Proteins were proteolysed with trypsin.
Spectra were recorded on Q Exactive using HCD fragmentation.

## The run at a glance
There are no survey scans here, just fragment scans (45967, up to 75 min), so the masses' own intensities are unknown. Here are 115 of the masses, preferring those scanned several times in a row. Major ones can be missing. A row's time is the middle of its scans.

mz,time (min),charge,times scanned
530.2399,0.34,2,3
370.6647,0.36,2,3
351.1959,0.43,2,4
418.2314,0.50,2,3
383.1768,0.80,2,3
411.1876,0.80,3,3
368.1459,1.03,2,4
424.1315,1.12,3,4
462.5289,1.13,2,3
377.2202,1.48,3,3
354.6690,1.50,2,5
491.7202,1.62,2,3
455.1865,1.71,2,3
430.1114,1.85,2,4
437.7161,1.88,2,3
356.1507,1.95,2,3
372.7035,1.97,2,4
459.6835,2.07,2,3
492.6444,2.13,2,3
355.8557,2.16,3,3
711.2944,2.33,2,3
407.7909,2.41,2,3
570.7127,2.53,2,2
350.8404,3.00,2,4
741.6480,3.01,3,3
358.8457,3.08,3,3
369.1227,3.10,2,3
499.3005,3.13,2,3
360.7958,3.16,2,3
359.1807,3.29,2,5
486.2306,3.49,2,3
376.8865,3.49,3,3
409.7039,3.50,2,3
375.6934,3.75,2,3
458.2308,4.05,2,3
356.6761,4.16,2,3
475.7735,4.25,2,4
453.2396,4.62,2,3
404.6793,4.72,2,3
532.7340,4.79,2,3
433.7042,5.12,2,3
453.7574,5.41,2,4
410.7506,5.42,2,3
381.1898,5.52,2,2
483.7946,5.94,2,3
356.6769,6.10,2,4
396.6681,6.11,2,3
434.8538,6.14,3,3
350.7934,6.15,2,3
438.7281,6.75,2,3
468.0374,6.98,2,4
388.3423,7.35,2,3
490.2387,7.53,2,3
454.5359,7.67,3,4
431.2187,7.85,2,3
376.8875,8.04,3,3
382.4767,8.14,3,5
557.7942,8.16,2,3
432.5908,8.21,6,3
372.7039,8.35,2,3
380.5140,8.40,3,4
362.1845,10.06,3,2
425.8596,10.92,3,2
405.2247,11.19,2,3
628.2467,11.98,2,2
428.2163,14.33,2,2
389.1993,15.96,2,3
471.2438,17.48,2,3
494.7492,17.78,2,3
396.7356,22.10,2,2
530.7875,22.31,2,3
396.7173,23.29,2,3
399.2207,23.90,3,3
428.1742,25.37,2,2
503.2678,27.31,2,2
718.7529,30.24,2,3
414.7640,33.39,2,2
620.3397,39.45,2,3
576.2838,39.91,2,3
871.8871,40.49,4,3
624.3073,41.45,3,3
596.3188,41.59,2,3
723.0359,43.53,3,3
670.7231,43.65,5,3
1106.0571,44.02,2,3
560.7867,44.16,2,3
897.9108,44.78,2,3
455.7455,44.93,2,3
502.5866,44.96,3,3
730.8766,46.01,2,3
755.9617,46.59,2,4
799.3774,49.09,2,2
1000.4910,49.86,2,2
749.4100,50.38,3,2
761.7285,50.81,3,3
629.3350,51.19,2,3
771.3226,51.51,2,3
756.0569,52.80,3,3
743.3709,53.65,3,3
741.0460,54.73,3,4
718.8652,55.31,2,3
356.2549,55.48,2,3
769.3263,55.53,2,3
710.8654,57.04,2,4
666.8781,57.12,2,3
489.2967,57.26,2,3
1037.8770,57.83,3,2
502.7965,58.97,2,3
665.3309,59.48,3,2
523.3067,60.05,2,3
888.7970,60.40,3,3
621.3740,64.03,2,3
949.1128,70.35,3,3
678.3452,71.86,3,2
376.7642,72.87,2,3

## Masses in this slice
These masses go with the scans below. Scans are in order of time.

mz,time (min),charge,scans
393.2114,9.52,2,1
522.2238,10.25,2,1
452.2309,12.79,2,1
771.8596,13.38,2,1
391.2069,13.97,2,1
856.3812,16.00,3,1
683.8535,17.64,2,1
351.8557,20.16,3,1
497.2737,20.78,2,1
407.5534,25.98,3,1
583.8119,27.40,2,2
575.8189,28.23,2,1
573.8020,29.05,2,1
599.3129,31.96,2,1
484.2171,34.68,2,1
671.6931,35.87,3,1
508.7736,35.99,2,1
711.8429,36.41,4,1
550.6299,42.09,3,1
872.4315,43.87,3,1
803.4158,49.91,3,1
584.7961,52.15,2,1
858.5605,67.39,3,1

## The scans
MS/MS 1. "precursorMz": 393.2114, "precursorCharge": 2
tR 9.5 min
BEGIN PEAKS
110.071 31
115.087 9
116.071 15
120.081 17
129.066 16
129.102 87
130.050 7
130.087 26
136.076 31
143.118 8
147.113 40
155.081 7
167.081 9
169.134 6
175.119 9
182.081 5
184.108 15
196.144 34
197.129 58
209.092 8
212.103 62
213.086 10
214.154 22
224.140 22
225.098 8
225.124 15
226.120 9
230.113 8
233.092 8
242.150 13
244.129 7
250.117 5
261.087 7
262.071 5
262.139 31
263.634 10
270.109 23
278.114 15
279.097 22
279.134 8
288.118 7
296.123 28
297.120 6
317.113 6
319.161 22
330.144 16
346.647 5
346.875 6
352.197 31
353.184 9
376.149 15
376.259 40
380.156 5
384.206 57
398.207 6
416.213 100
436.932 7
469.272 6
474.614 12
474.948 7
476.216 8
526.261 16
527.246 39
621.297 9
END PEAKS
Annotated peaks: y1 +K = 147.113; y2 +D = 262.139; y3 +G = 319.161; y4 +P = 416.213; b2 +QI = 242.150; y1-H2O = 129.102; y1-NH3 = 130.087; y2-H2O = 244.129; y4-H2O = 398.207; y5-H2O = 526.261; y5-NH3 = 527.246; y5-H2O²⁺ = 263.634; b2-H2O = 224.140; b2-NH3 = 225.124; b3-H2O = 352.197; b3-NH3 = 353.184; b6-H2O = 621.297; a2 = 214.154; p-H2O²⁺ = 384.206; internal PGD = 270.109
Top candidate: QIQPGDK - 0.99

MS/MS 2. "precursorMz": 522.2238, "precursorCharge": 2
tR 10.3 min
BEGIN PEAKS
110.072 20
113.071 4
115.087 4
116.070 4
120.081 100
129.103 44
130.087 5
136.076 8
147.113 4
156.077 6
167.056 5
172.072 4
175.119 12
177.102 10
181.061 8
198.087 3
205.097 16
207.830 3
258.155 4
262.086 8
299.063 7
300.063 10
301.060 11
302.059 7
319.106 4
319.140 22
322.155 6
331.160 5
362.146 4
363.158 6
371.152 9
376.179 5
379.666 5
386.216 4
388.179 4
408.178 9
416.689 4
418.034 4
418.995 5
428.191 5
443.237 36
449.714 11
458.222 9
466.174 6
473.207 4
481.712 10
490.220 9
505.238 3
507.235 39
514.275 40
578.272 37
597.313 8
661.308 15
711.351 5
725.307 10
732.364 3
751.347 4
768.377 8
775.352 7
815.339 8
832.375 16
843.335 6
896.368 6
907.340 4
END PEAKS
Annotated peaks: y1 +R = 175.119; y2 +M(+15.99) = 322.155; y4 +GQ = 507.235; y5 +A = 578.272; y6 +M(+15.99) = 725.307; y6²⁺ = 363.158; y8 +GN = 896.368; b2 +FG = 205.097; b3 +N = 319.140; b4 +M(+15.99) = 466.174; y2-CH4SO = 258.155; y3-CH4SO = 386.216; y4-CH4SO = 443.237; y5-CH4SO = 514.275; y6-CH4SO = 661.308; y6-CH4SO²⁺ = 331.160; y7-CH4SO = 775.352; y8-CH4SO = 832.375; a2 = 177.102; internal GNM(+15.99) = 319.106; immonium F = 120.081
Top candidate: FGNM(+15.99)AGQM(+15.99)R - 0.99

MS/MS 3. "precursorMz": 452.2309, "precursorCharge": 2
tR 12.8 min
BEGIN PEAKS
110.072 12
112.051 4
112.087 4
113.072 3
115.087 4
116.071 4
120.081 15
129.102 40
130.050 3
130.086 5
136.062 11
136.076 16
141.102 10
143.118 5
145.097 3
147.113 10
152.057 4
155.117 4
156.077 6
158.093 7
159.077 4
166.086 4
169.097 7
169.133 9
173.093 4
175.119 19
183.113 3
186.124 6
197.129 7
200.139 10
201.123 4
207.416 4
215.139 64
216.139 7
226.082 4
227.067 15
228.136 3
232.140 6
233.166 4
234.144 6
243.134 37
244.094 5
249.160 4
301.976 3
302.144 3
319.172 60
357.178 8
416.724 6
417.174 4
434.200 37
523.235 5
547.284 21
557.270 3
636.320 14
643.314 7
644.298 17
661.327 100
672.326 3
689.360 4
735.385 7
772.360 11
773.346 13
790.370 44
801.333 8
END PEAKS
Annotated peaks: y1 +R = 175.119; y2 +G = 232.140; y3 +S = 319.172; y4 +D = 434.200; y5 +L = 547.284; y6 +N = 661.327; y7 +E = 790.370; b2 +IE = 243.134; b3 +N = 357.178; b6 +LDS = 672.326; y1-NH3 = 158.093; y3-NH3 = 302.144; y4-NH3 = 417.174; y6-H2O = 643.314; y6-NH3 = 644.298; y7-H2O = 772.360; y7-NH3 = 773.346; a2 = 215.139; internal NL-CO = 200.139; internal EN-H2O = 226.082; internal NL = 228.136; internal EN = 244.094; immonium R-NH3 = 112.087
Top candidate: IENLDSGR - 0.99

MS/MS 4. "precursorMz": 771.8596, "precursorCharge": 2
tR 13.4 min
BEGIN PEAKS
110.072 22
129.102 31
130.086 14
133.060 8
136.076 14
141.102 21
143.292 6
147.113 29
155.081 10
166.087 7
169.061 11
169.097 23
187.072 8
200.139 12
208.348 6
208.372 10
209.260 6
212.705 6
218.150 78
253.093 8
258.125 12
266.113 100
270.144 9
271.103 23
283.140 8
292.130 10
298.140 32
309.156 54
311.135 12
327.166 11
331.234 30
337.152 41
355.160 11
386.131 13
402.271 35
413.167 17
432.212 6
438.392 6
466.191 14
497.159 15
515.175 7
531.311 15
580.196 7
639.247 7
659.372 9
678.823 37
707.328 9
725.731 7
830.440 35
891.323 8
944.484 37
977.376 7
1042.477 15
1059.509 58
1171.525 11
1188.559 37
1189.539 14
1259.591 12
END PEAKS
Annotated peaks: y1 +K = 147.113; y2 +A = 218.150; y3 +I = 331.234; y4 +A = 402.271; y5 +E = 531.311; y6 +Q = 659.372; y8 +GN = 830.440; y9 +N = 944.484; y10 +D = 1059.509; y11 +E = 1188.559; y12 +A = 1259.591; y13²⁺ +P = 678.823; y14²⁺ +G = 707.328; b2 +EG = 187.072; b4 +PA = 355.160; y1-H2O = 129.102; y1-NH3 = 130.086; y2-H2O = 200.139; y10-NH3 = 1042.477; y11-NH3 = 1171.525; b2-H2O = 169.061; b3-H2O = 266.113; b4-H2O = 337.152; b5-H2O = 466.191; a4 = 327.166; internal PA-CO = 141.102; internal GP = 155.081; internal PA = 169.097; internal PAE = 298.140; internal PAED = 413.167
Top candidate: EGPAEDNGNQEAIAK - 0.99

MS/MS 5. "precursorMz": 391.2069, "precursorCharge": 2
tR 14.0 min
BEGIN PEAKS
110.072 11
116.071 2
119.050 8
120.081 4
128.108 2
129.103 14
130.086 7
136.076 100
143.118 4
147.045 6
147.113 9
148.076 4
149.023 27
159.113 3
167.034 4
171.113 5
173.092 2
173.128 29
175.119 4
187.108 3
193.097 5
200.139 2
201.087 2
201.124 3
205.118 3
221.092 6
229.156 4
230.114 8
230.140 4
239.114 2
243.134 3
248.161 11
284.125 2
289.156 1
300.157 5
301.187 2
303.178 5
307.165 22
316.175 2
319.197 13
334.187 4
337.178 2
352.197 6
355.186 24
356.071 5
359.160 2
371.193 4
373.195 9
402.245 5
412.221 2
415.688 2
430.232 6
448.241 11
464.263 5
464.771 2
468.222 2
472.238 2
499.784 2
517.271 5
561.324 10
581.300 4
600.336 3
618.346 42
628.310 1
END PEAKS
Annotated peaks: y1 +K = 147.113; y2 +T = 248.161; y3 +A = 319.197; y4 +E = 448.241; y5 +I = 561.324; y6 +G = 618.346; b2 +YG = 221.092; y1-H2O = 129.103; y1-NH3 = 130.086; y3-H2O = 301.187; y4-H2O = 430.232; y6-H2O = 600.336; a2 = 193.097; internal GI-CO = 143.118; internal GI = 171.113; internal AT = 173.092; internal EA = 201.087; internal IE = 243.134; internal GIE = 300.157; internal GIEA = 371.193; immonium Y = 136.076
Top candidate: YGIEATK - 0.99

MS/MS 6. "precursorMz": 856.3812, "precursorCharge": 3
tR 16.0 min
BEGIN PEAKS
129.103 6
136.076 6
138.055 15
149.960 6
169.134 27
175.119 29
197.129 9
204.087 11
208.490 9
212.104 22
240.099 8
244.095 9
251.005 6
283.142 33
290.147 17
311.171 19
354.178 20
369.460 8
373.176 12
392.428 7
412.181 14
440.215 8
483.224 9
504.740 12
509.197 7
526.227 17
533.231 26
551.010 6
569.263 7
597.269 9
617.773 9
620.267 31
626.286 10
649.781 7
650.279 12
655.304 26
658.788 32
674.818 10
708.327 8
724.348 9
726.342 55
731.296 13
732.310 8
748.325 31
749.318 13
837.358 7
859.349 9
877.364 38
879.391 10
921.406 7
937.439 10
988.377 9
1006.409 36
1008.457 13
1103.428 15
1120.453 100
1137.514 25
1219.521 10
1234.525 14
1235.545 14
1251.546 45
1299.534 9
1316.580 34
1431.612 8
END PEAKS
Annotated peaks: y1 +R = 175.119; y2 +D = 290.147; y5 +GGE = 533.231; y6 +S = 620.267; y7 +Q = 748.325; y8 +E = 877.364; y9 +E = 1006.409; y10 +N = 1120.453; y11 +V = 1219.521; y12 +P = 1316.580; y12²⁺ = 658.788; y17²⁺ = 921.406; b3 +KDE = 373.176; b6 +PGQ = 655.304; b7 +A = 726.342; b9 +PN = 937.439; b10²⁺ +A = 504.740; b11 +E = 1137.514; b11²⁺ = 569.263; b12 +N = 1251.546; b12²⁺ = 626.286; b13²⁺ +P = 674.818; b14²⁺ +V = 724.348; y7-NH3 = 731.296; y8-H2O = 859.349; y10-NH3 = 1103.428; y12-NH3 = 1299.534; y12-H2O²⁺ = 649.781; y12-NH3²⁺ = 650.279; b7-H2O = 708.327; b12-NH3 = 1234.525; b12-NH3²⁺ = 617.773; internal PV-CO = 169.134; internal PV = 197.129; internal PN = 212.104; internal EN = 244.095; internal PGQ = 283.142; internal NPV = 311.171; internal PGQA = 354.178; internal EPGQ = 412.181; internal ENPV = 440.215; internal PNAEN = 526.227
Top candidate: KDEPGQAPNAENPVNEEQSGGEDR - 0.99

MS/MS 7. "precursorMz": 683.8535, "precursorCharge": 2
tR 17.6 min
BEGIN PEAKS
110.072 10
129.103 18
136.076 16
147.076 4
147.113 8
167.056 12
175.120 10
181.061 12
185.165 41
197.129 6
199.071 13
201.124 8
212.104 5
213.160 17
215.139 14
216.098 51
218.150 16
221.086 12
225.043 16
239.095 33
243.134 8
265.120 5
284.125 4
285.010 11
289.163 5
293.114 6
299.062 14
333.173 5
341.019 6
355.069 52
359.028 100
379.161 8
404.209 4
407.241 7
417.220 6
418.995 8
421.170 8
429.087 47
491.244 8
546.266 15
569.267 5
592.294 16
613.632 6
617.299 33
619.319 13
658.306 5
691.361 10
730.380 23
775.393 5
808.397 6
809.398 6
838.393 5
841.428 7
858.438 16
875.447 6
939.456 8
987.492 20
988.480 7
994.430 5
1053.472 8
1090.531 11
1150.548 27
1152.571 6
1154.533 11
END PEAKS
Annotated peaks: y1 +K = 147.113; y2 +A = 218.150; y3 +D = 333.173; y4 +A = 404.209; y5 +S = 491.244; y6 +T = 592.294; y7 +V = 691.361; y8 +M(+15.99) = 838.393; y9 +T = 939.456; y10 +N = 1053.472; y11 +T = 1154.533; b2 +VL = 213.160; b7 = 775.393; y1-H2O = 129.103; y2-NH3 = 201.124; y9-CH4SO = 875.447; y11-CH4SO = 1090.531; y11-NH3²⁺ = 569.267; b8-H2O = 858.438; a2 = 185.165
Top candidate: VLTNTM(+15.99)VTSADAK - 0.99

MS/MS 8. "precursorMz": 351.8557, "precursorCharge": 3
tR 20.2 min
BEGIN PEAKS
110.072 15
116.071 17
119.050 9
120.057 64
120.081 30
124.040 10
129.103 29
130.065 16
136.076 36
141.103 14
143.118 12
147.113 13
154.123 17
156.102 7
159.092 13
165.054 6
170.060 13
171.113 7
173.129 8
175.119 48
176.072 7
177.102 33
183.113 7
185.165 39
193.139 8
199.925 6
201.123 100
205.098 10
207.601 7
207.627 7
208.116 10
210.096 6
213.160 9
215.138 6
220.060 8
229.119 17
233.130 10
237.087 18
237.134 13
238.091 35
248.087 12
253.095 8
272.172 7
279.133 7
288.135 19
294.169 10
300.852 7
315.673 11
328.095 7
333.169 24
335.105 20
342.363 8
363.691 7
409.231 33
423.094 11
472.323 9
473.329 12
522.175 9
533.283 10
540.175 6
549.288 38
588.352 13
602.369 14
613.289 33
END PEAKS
Annotated peaks: y1 +R = 175.119; y3 +PH = 409.231; y5 +GM(+15.99) = 613.289; y6²⁺ +I = 363.691; b2 +DI = 229.119; y2-H2O = 294.169; y5-CH4SO = 549.288; a2 = 201.123; immonium H = 110.072
Top candidate: DIVIGM(+15.99)PHR - 0.98

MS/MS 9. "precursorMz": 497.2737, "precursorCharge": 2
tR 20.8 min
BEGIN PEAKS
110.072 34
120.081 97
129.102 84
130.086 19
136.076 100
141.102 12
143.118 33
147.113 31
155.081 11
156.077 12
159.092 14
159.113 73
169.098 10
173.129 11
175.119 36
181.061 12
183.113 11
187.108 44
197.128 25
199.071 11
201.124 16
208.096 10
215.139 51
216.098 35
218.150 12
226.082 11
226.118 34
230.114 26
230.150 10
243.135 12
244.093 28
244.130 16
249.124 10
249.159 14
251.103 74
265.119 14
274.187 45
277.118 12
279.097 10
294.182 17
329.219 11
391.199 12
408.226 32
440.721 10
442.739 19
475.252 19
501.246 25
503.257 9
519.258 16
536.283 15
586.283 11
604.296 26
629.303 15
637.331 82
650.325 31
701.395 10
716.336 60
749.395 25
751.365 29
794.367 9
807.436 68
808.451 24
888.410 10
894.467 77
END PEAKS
Annotated peaks: y1 +K = 147.113; y2 +F = 294.182; y3 +N = 408.226; y4 +Q = 536.283; y5 +T = 637.331; y7 +GI = 807.436; y8 +S = 894.467; b2 +VS = 187.108; b3 +G = 244.130; y1-H2O = 129.102; y1-NH3 = 130.086; y3-NH3 = 391.199; y4-NH3 = 519.258; b2-H2O = 169.098; b3-H2O = 226.118; a2 = 159.113; immonium F = 120.081
Top candidate: VSGITQNFK - 0.99

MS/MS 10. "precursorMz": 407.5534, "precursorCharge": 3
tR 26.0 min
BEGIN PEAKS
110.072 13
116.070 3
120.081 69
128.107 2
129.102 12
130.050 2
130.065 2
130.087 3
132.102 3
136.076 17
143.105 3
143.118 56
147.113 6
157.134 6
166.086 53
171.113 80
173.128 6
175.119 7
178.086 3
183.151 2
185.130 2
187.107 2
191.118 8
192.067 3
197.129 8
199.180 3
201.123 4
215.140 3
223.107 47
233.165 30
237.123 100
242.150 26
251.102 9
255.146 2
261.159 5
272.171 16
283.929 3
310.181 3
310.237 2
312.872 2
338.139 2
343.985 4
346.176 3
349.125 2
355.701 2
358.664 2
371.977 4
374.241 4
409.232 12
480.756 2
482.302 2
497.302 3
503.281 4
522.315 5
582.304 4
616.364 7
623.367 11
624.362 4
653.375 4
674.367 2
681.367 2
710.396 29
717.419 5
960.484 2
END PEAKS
Annotated peaks: y1 +R = 175.119; y2 +P = 272.171; y3 +H = 409.232; y4 +L = 522.315; y5 +T = 623.367; y6 +S = 710.396; y6²⁺ = 355.701; y8 +SY = 960.484; y8²⁺ = 480.756; b2 +FI = 261.159; y2-NH3 = 255.146; a2 = 233.165; immonium H = 110.072; immonium F = 120.081; immonium Y = 136.076
Top candidate: FISYSTLHPR - 0.99

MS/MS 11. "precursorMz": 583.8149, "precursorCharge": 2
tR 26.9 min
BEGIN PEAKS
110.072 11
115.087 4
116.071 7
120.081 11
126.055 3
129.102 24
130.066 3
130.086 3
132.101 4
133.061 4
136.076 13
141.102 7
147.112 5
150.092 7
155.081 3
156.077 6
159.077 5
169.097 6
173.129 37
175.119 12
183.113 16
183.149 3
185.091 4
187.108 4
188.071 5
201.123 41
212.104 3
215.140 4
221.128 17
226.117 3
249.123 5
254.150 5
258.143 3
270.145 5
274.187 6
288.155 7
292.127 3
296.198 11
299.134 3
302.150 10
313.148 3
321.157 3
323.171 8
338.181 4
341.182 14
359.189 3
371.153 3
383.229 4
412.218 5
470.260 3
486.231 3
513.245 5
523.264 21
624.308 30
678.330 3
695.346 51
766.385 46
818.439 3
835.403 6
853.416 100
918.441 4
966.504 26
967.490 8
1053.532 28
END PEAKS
Annotated peaks: y1 +R = 175.119; y2 +Y = 338.181; y4 +GQ = 523.264; y5 +T = 624.308; y6 +A = 695.346; y7 +A = 766.385; y8 +S = 853.416; y9 +I = 966.504; y10 +S = 1053.532; b2 +IS = 201.123; y2-NH3 = 321.157; y8-H2O = 835.403; b2-H2O = 183.113; b3-H2O = 296.198; b4-H2O = 383.229; a2 = 173.129; internal SA = 159.077; internal SIS-H2O = 270.145; internal SIS = 288.155; internal QY = 292.127; immonium Y = 136.076
Top candidate: ISISAATGQYR - 0.99

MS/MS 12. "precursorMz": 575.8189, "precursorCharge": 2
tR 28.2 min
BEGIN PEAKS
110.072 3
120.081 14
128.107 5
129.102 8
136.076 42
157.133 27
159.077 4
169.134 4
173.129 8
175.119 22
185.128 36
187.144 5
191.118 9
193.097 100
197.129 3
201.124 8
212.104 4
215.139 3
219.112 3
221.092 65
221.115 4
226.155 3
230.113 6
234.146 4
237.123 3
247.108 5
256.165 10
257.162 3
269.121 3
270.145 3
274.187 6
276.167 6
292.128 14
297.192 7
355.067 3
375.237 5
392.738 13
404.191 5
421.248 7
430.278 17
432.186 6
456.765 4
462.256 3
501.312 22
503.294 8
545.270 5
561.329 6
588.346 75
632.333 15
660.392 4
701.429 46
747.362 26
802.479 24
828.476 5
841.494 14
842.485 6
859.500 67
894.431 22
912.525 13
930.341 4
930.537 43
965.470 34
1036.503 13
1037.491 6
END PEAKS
Annotated peaks: y1 +R = 175.119; y2 +V = 274.187; y4 +GV = 430.278; y5 +A = 501.312; y6 +S = 588.346; y7 +L = 701.429; y8 +T = 802.479; y9 +G = 859.500; y10 +A = 930.537; b2 +GY = 221.092; b3 +A = 292.128; y2-NH3 = 257.162; y8-H2O²⁺ = 392.738; y9-H2O = 841.494; y9-H2O²⁺ = 421.248; y10-H2O = 912.525; y10-H2O²⁺ = 456.765; b5-H2O = 432.186; b6-H2O = 545.270; a2 = 193.097; internal GT = 159.077; internal LS-CO = 173.129; internal TL-CO = 187.144; internal TL-H2O = 197.129; internal LS = 201.124; internal AGT-H2O = 212.104; internal TL = 215.139; internal AGT = 230.113; internal GVV = 256.165; immonium Y = 136.076
Top candidate: GYAGTLSAGVVR - 0.99

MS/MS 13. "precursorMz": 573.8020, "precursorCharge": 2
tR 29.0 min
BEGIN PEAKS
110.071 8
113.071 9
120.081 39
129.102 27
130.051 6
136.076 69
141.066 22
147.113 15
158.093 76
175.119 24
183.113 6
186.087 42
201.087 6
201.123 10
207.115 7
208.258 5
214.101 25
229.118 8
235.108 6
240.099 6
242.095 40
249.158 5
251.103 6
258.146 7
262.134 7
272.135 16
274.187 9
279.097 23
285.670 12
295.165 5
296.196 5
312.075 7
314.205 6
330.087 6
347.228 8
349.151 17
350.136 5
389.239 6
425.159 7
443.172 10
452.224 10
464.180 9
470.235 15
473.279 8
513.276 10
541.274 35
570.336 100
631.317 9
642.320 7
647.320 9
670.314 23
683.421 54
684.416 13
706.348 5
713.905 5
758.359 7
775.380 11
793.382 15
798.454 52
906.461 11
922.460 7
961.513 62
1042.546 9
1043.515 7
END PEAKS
Annotated peaks: y1 +R = 175.119; y2 +V = 274.187; y4 +QA = 473.279; y5 +P = 570.336; y5²⁺ = 285.670; y6 +L = 683.421; y7 +D = 798.454; y8 +Y = 961.513; b2 +NA = 186.087; b3 +Y = 349.151; b4 +D = 464.180; a2 = 158.093; internal DL-CO = 201.123; internal AY-CO = 207.115; internal DL = 229.118; internal AY = 235.108; internal YD-CO = 251.103; internal YD = 279.097; internal AYD = 350.136; immonium Y = 136.076
Top candidate: NAYDLPQAVR - 0.99

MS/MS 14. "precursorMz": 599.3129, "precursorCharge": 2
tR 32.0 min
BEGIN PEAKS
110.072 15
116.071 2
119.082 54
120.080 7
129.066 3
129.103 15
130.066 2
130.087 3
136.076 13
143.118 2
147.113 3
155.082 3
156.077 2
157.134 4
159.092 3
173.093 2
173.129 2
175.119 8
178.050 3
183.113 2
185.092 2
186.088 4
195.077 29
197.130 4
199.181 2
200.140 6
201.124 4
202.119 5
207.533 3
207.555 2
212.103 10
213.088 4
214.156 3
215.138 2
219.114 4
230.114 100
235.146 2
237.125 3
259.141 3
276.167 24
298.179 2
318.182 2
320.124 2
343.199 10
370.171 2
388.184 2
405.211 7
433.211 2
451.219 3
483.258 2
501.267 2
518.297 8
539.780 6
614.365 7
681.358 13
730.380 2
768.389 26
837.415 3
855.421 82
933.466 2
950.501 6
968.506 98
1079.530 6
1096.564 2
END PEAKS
Annotated peaks: y1 +R = 175.119; y2 +T = 276.167; y3 +E = 405.211; y4 +L = 518.297; y5 +Y = 681.358; y6 +S = 768.389; y7 +S = 855.421; y8 +L = 968.506; y9 +Q = 1096.564; b2 +TQ = 230.114; b3 +L = 343.199; y2-NH3 = 259.141; y3-NH3 = 388.184; y4-NH3 = 501.267; y7-H2O = 837.415; y8-H2O = 950.501; y9-NH3 = 1079.530; y9-H2O²⁺ = 539.780; b2-H2O = 212.103; b2-NH3 = 213.088; a2 = 202.119; internal LS-CO = 173.129; internal LS-H2O = 183.113; internal LS = 201.124; internal LSSY = 451.219; immonium Y = 136.076
Top candidate: TQLSSYLETR - 0.99

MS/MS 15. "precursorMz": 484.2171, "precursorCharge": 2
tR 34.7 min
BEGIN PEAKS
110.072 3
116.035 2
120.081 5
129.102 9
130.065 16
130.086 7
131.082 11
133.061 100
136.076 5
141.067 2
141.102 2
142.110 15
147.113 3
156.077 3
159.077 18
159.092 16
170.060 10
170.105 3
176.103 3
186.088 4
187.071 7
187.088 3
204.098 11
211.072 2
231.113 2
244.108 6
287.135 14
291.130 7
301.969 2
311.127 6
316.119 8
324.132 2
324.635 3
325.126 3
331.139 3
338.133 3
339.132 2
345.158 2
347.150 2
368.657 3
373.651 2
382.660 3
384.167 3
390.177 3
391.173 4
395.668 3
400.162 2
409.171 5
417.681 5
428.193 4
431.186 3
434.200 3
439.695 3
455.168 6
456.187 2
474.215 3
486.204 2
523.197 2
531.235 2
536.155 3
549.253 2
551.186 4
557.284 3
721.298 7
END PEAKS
Annotated peaks: no assignments
Top candidate: no peptide assigned

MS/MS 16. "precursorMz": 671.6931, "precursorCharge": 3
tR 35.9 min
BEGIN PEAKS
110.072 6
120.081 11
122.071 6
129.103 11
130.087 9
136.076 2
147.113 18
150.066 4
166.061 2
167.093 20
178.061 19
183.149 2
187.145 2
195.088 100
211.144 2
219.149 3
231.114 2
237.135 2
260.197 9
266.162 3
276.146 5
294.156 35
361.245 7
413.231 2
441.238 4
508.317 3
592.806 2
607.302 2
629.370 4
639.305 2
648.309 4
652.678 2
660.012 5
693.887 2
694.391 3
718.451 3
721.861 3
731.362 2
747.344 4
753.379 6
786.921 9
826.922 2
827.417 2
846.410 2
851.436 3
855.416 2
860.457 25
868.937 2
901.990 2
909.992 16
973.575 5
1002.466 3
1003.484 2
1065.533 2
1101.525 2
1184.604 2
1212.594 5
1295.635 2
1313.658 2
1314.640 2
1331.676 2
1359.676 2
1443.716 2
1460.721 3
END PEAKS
Annotated peaks: y1 +K = 147.113; y2 +I = 260.197; y3 +T = 361.245; y4 +F = 508.317; y6 +PL = 718.451; y9 +PGT = 973.575; y11²⁺ +QR = 629.370; y12²⁺ +E = 693.887; y14²⁺ +GE = 786.921; y15²⁺ +F = 860.457; y16²⁺ +V = 909.992; y17³⁺ +H = 652.678; b2 +GH = 195.088; b3 +V = 294.156; b12²⁺ = 648.309; b14²⁺ +PL = 753.379; y1-H2O = 129.103; y1-NH3 = 130.087; b3-H2O = 276.146; b12-H2O²⁺ = 639.305; a2 = 167.093; a3 = 266.162; internal PL-CO = 183.149; internal PL = 211.144; internal HV = 237.135; immonium H = 110.072; immonium F = 120.081; y12²⁺ M+1 = 694.391
Top candidate: GHVFGEEQRPGTPLFTIK - 0.99

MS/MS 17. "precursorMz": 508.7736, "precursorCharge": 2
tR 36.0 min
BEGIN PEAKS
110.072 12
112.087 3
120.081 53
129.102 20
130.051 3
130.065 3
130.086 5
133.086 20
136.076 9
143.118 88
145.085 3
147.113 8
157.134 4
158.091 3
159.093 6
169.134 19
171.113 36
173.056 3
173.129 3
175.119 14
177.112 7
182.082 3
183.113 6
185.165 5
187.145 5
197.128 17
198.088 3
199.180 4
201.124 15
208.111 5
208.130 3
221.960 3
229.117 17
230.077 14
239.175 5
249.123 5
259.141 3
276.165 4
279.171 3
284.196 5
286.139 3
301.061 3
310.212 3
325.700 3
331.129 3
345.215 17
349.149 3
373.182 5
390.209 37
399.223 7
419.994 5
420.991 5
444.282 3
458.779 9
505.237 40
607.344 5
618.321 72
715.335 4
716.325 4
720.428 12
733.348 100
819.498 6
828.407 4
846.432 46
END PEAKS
Annotated peaks: y1 +K = 147.113; y5 = 618.321; y6 +D = 733.348; y7 +I = 846.432; b2 +GI = 171.113; b3 +I = 284.196; b4 +D = 399.223; y1-H2O = 129.102; y1-NH3 = 130.086; y6-H2O = 715.335; y6-NH3 = 716.325; a2 = 143.118; internal ID-CO = 201.124; internal ID = 229.117; immonium R-NH3 = 112.087
Top candidate: GIIDDARQ(+0.98)K - 0.90

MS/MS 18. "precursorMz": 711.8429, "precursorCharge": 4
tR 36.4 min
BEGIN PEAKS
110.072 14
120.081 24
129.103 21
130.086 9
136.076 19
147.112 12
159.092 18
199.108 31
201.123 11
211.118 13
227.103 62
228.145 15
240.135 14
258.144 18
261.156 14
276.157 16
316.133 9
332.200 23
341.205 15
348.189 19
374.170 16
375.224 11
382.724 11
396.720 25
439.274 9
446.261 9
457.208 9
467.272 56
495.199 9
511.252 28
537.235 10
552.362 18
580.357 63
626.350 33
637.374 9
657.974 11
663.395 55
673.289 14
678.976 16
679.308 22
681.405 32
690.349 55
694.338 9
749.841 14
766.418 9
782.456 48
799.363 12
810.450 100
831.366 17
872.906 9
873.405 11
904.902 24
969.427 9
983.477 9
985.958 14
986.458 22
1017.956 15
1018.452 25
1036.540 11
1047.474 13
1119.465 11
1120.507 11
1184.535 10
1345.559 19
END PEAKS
Annotated peaks: y1 +K = 147.112; y2 +E = 276.157; y3 +V = 375.224; y4 +A = 446.261; y6 +PM(+15.99) = 690.349; y9 +NQD = 1047.474; y10 +H = 1184.535; y12²⁺ +WQ = 749.841; y13²⁺ +Y = 831.366; y14²⁺ +F = 904.902; y15²⁺ +E = 969.427; y16²⁺ +P = 1017.956; y16³⁺ = 678.976; b2 +AR = 228.145; b5 +PAA = 467.272; b6 +L = 580.357; b7 +T = 681.405; b7²⁺ = 341.205; b8 +E = 810.450; b10 +PE = 1036.540; y1-H2O = 129.103; y1-NH3 = 130.086; y2-H2O = 258.144; y6-CH4SO = 626.350; y9-CH4SO = 983.477; y14-CH4SO²⁺ = 872.906; y16-CH4SO²⁺ = 985.958; b2-NH3 = 211.118; b7-H2O = 663.395; b7-H2O²⁺ = 332.200; b8-H2O²⁺ = 396.720; a6 = 552.362; a8 = 782.456; internal EP-CO = 199.108; internal EP = 227.103; internal PAA = 240.135; internal PM(+15.99)A = 316.133; internal PEF = 374.170; internal PEFY = 537.235; immonium H = 110.072; immonium F = 120.081; immonium Y = 136.076; immonium W = 159.092; y16³⁺ M+1 = 679.308; y14-CH4SO²⁺ M+1 = 873.405; y16-CH4SO²⁺ M+1 = 986.458; y16²⁺ M+1 = 1018.452
Top candidate: ARPAALTEPEFYWQHNQDPM(+15.99)AVEK - 0.99

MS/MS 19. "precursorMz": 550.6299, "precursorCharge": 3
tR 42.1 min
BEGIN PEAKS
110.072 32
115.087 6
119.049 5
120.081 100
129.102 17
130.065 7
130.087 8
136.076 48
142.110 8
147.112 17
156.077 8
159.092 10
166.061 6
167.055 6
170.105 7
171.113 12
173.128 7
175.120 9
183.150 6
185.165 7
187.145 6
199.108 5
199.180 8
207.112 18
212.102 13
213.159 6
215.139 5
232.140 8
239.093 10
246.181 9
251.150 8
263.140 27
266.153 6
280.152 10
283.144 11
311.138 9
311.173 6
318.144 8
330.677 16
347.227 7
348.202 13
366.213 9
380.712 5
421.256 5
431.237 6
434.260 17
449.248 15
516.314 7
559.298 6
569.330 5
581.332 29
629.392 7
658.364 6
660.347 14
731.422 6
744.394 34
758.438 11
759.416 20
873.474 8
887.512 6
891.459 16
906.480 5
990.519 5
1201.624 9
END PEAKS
Annotated peaks: y1 +K = 147.112; y2 +V = 246.181; y3 +T = 347.227; y4 +S = 434.260; y5 +F = 581.332; y6 +Y = 744.394; y7 +F = 891.459; y8 +V = 990.519; y10 +PN = 1201.624; b2 +TP = 199.108; b4 +IH = 449.248; b6 +PN = 660.347; b6²⁺ = 330.677; b7 +V = 759.416; b8 +F = 906.480; y1-H2O = 129.102; y1-NH3 = 130.087; b4-H2O = 431.237; a2 = 171.113; a4 = 421.256; a7 = 731.422; internal PN = 212.102; internal IH = 251.150; internal FY-CO = 283.144; internal FY = 311.138; internal PNV = 311.173; internal PIH = 348.202; internal PIHPN = 559.298; internal PIHPNV = 658.364; immonium H = 110.072; immonium F = 120.081; immonium Y = 136.076
Top candidate: TPIHPNVFYFSTVK - 0.99

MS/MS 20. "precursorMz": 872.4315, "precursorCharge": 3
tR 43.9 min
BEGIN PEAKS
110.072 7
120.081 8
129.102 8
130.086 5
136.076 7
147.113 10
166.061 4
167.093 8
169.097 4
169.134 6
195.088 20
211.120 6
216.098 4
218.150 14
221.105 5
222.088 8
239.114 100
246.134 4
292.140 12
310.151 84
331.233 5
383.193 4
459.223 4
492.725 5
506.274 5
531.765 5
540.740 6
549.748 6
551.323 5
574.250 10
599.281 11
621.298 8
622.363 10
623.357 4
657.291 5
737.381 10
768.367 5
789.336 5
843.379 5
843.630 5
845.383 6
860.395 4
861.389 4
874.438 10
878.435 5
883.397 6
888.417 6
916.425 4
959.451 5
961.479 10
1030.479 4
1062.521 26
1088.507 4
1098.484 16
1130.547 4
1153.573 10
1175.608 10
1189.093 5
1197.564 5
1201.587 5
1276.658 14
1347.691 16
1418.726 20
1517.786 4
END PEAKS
Annotated peaks: y1 +K = 147.113; y2 +A = 218.150; y3 +I = 331.233; y5 +GY = 551.323; y6 +A = 622.363; y7 +D = 737.381; y8 +H = 874.438; y9 +S = 961.479; y10 +T = 1062.521; y10²⁺ = 531.765; y11 +I = 1175.608; y12 +T = 1276.658; y13 +A = 1347.691; y14 +A = 1418.726; y15 +V = 1517.786; y22²⁺ = 1153.573; y23²⁺ +A = 1189.093; b2 +TH = 239.114; b3 +A = 310.151; b5 +PV = 506.274; b6 +D = 621.298; b7 +F = 768.367; b8 +D = 883.397; b9²⁺ +T = 492.725; b10 +N = 1098.484; b10²⁺ = 549.748; b11 +V = 1197.564; b11²⁺ = 599.281; y1-H2O = 129.102; y1-NH3 = 130.086; b2-H2O = 221.105; b3-H2O = 292.140; b10-H2O²⁺ = 540.740; a2 = 211.120; internal AP = 169.097; internal TN = 216.098; internal APVD = 383.193; internal PVDF = 459.223; internal PVDFD = 574.250; immonium H = 110.072; immonium F = 120.081; immonium Y = 136.076
Top candidate: THAPVDFDTNVAATITSHDAGYIAK - 0.99

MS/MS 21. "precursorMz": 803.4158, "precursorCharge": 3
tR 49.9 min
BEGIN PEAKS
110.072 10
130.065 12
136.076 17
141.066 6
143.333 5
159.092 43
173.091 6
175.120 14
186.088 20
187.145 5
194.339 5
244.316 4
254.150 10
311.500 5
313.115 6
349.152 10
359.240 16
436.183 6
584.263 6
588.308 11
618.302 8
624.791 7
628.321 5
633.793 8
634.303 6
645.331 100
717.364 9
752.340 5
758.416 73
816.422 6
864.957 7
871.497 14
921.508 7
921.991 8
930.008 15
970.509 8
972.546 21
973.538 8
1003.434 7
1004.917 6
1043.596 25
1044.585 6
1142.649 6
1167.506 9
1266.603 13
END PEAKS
Annotated peaks: y1 +R = 175.120; y3 +AL = 359.240; y5 +ND = 588.308; y6 +G = 645.331; y7 +L = 758.416; y8 +I = 871.497; y9 +T = 972.546; y10 +A = 1043.596; y11 +V = 1142.649; y19²⁺ = 930.008; b2 +AN = 186.088; b3 +Y = 349.152; b4 +S = 436.183; b12 = 1167.506; b12²⁺ = 584.263; b13 +V = 1266.603; b13²⁺ = 633.793; y19-NH3²⁺ = 921.508; b13-H2O²⁺ = 624.791; internal AT = 173.091; immonium H = 110.072; immonium Y = 136.076
Top candidate: ANYSNPPSHGAAVVATILGNDALR - 0.99

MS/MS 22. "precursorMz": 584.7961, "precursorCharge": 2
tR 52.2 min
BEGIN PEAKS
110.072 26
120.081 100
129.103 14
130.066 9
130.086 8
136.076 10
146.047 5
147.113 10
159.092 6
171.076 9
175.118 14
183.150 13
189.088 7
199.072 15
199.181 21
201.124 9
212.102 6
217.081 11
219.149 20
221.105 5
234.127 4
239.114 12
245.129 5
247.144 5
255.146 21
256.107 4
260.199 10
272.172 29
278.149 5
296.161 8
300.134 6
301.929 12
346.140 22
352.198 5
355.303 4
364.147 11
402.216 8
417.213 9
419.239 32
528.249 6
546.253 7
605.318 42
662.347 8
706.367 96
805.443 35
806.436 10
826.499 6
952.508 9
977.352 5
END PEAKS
Annotated peaks: y1 +R = 175.118; y2 +P = 272.172; y3 +F = 419.239; y4 +W = 605.318; y5 +T = 706.367; y6 +V = 805.443; y7 +F = 952.508; b2 +ES = 217.081; b3 +F = 364.147; y2-NH3 = 255.146; y3-NH3 = 402.216; b2-H2O = 199.072; b3-H2O = 346.140; b5-H2O = 546.253; a2 = 189.088; internal VT = 201.124; internal FV-CO = 219.149; internal FP = 245.129; internal FV = 247.144; immonium F = 120.081; immonium W = 159.092
Top candidate: ESFVTWFPR - 0.99

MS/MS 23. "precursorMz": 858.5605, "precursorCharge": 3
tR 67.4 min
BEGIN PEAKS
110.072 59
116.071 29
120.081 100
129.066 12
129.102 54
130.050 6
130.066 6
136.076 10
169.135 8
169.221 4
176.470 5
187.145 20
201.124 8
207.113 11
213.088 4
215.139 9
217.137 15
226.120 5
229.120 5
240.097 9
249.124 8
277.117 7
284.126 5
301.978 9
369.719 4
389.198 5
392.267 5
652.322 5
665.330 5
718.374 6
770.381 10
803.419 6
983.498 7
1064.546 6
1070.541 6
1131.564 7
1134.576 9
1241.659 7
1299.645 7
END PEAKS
Annotated peaks: no assignments
Top candidate: not identified

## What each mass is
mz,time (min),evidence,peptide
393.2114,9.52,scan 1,QIQPGDK
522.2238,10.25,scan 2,FGNM(+15.99)AGQM(+15.99)R
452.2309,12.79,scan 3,IENLDSGR
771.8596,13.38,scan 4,EGPAEDNGNQEAIAK
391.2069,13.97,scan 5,YGIEATK
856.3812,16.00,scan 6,KDEPGQAPNAENPVNEEQSGGEDR
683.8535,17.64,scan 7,VLTNTM(+15.99)VTSADAK
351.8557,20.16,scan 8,DIVIGM(+15.99)PHR
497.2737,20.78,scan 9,VSGITQNFK
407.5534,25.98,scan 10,FISYSTLHPR
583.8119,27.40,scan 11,ISISAATGQYR
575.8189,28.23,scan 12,GYAGTLSAGVVR
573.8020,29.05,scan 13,NAYDLPQAVR
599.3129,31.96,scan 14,TQLSSYLETR
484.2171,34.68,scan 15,unlabelled
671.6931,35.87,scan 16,GHVFGEEQRPGTPLFTIK
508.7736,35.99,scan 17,GIIDDARQ(+0.98)K
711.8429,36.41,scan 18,ARPAALTEPEFYWQHNQDPM(+15.99)AVEK
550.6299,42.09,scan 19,TPIHPNVFYFSTVK
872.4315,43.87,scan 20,THAPVDFDTNVAATITSHDAGYIAK
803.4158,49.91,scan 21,ANYSNPPSHGAAVVATILGNDALR
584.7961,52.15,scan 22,ESFVTWFPR
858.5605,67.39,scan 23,unlabelled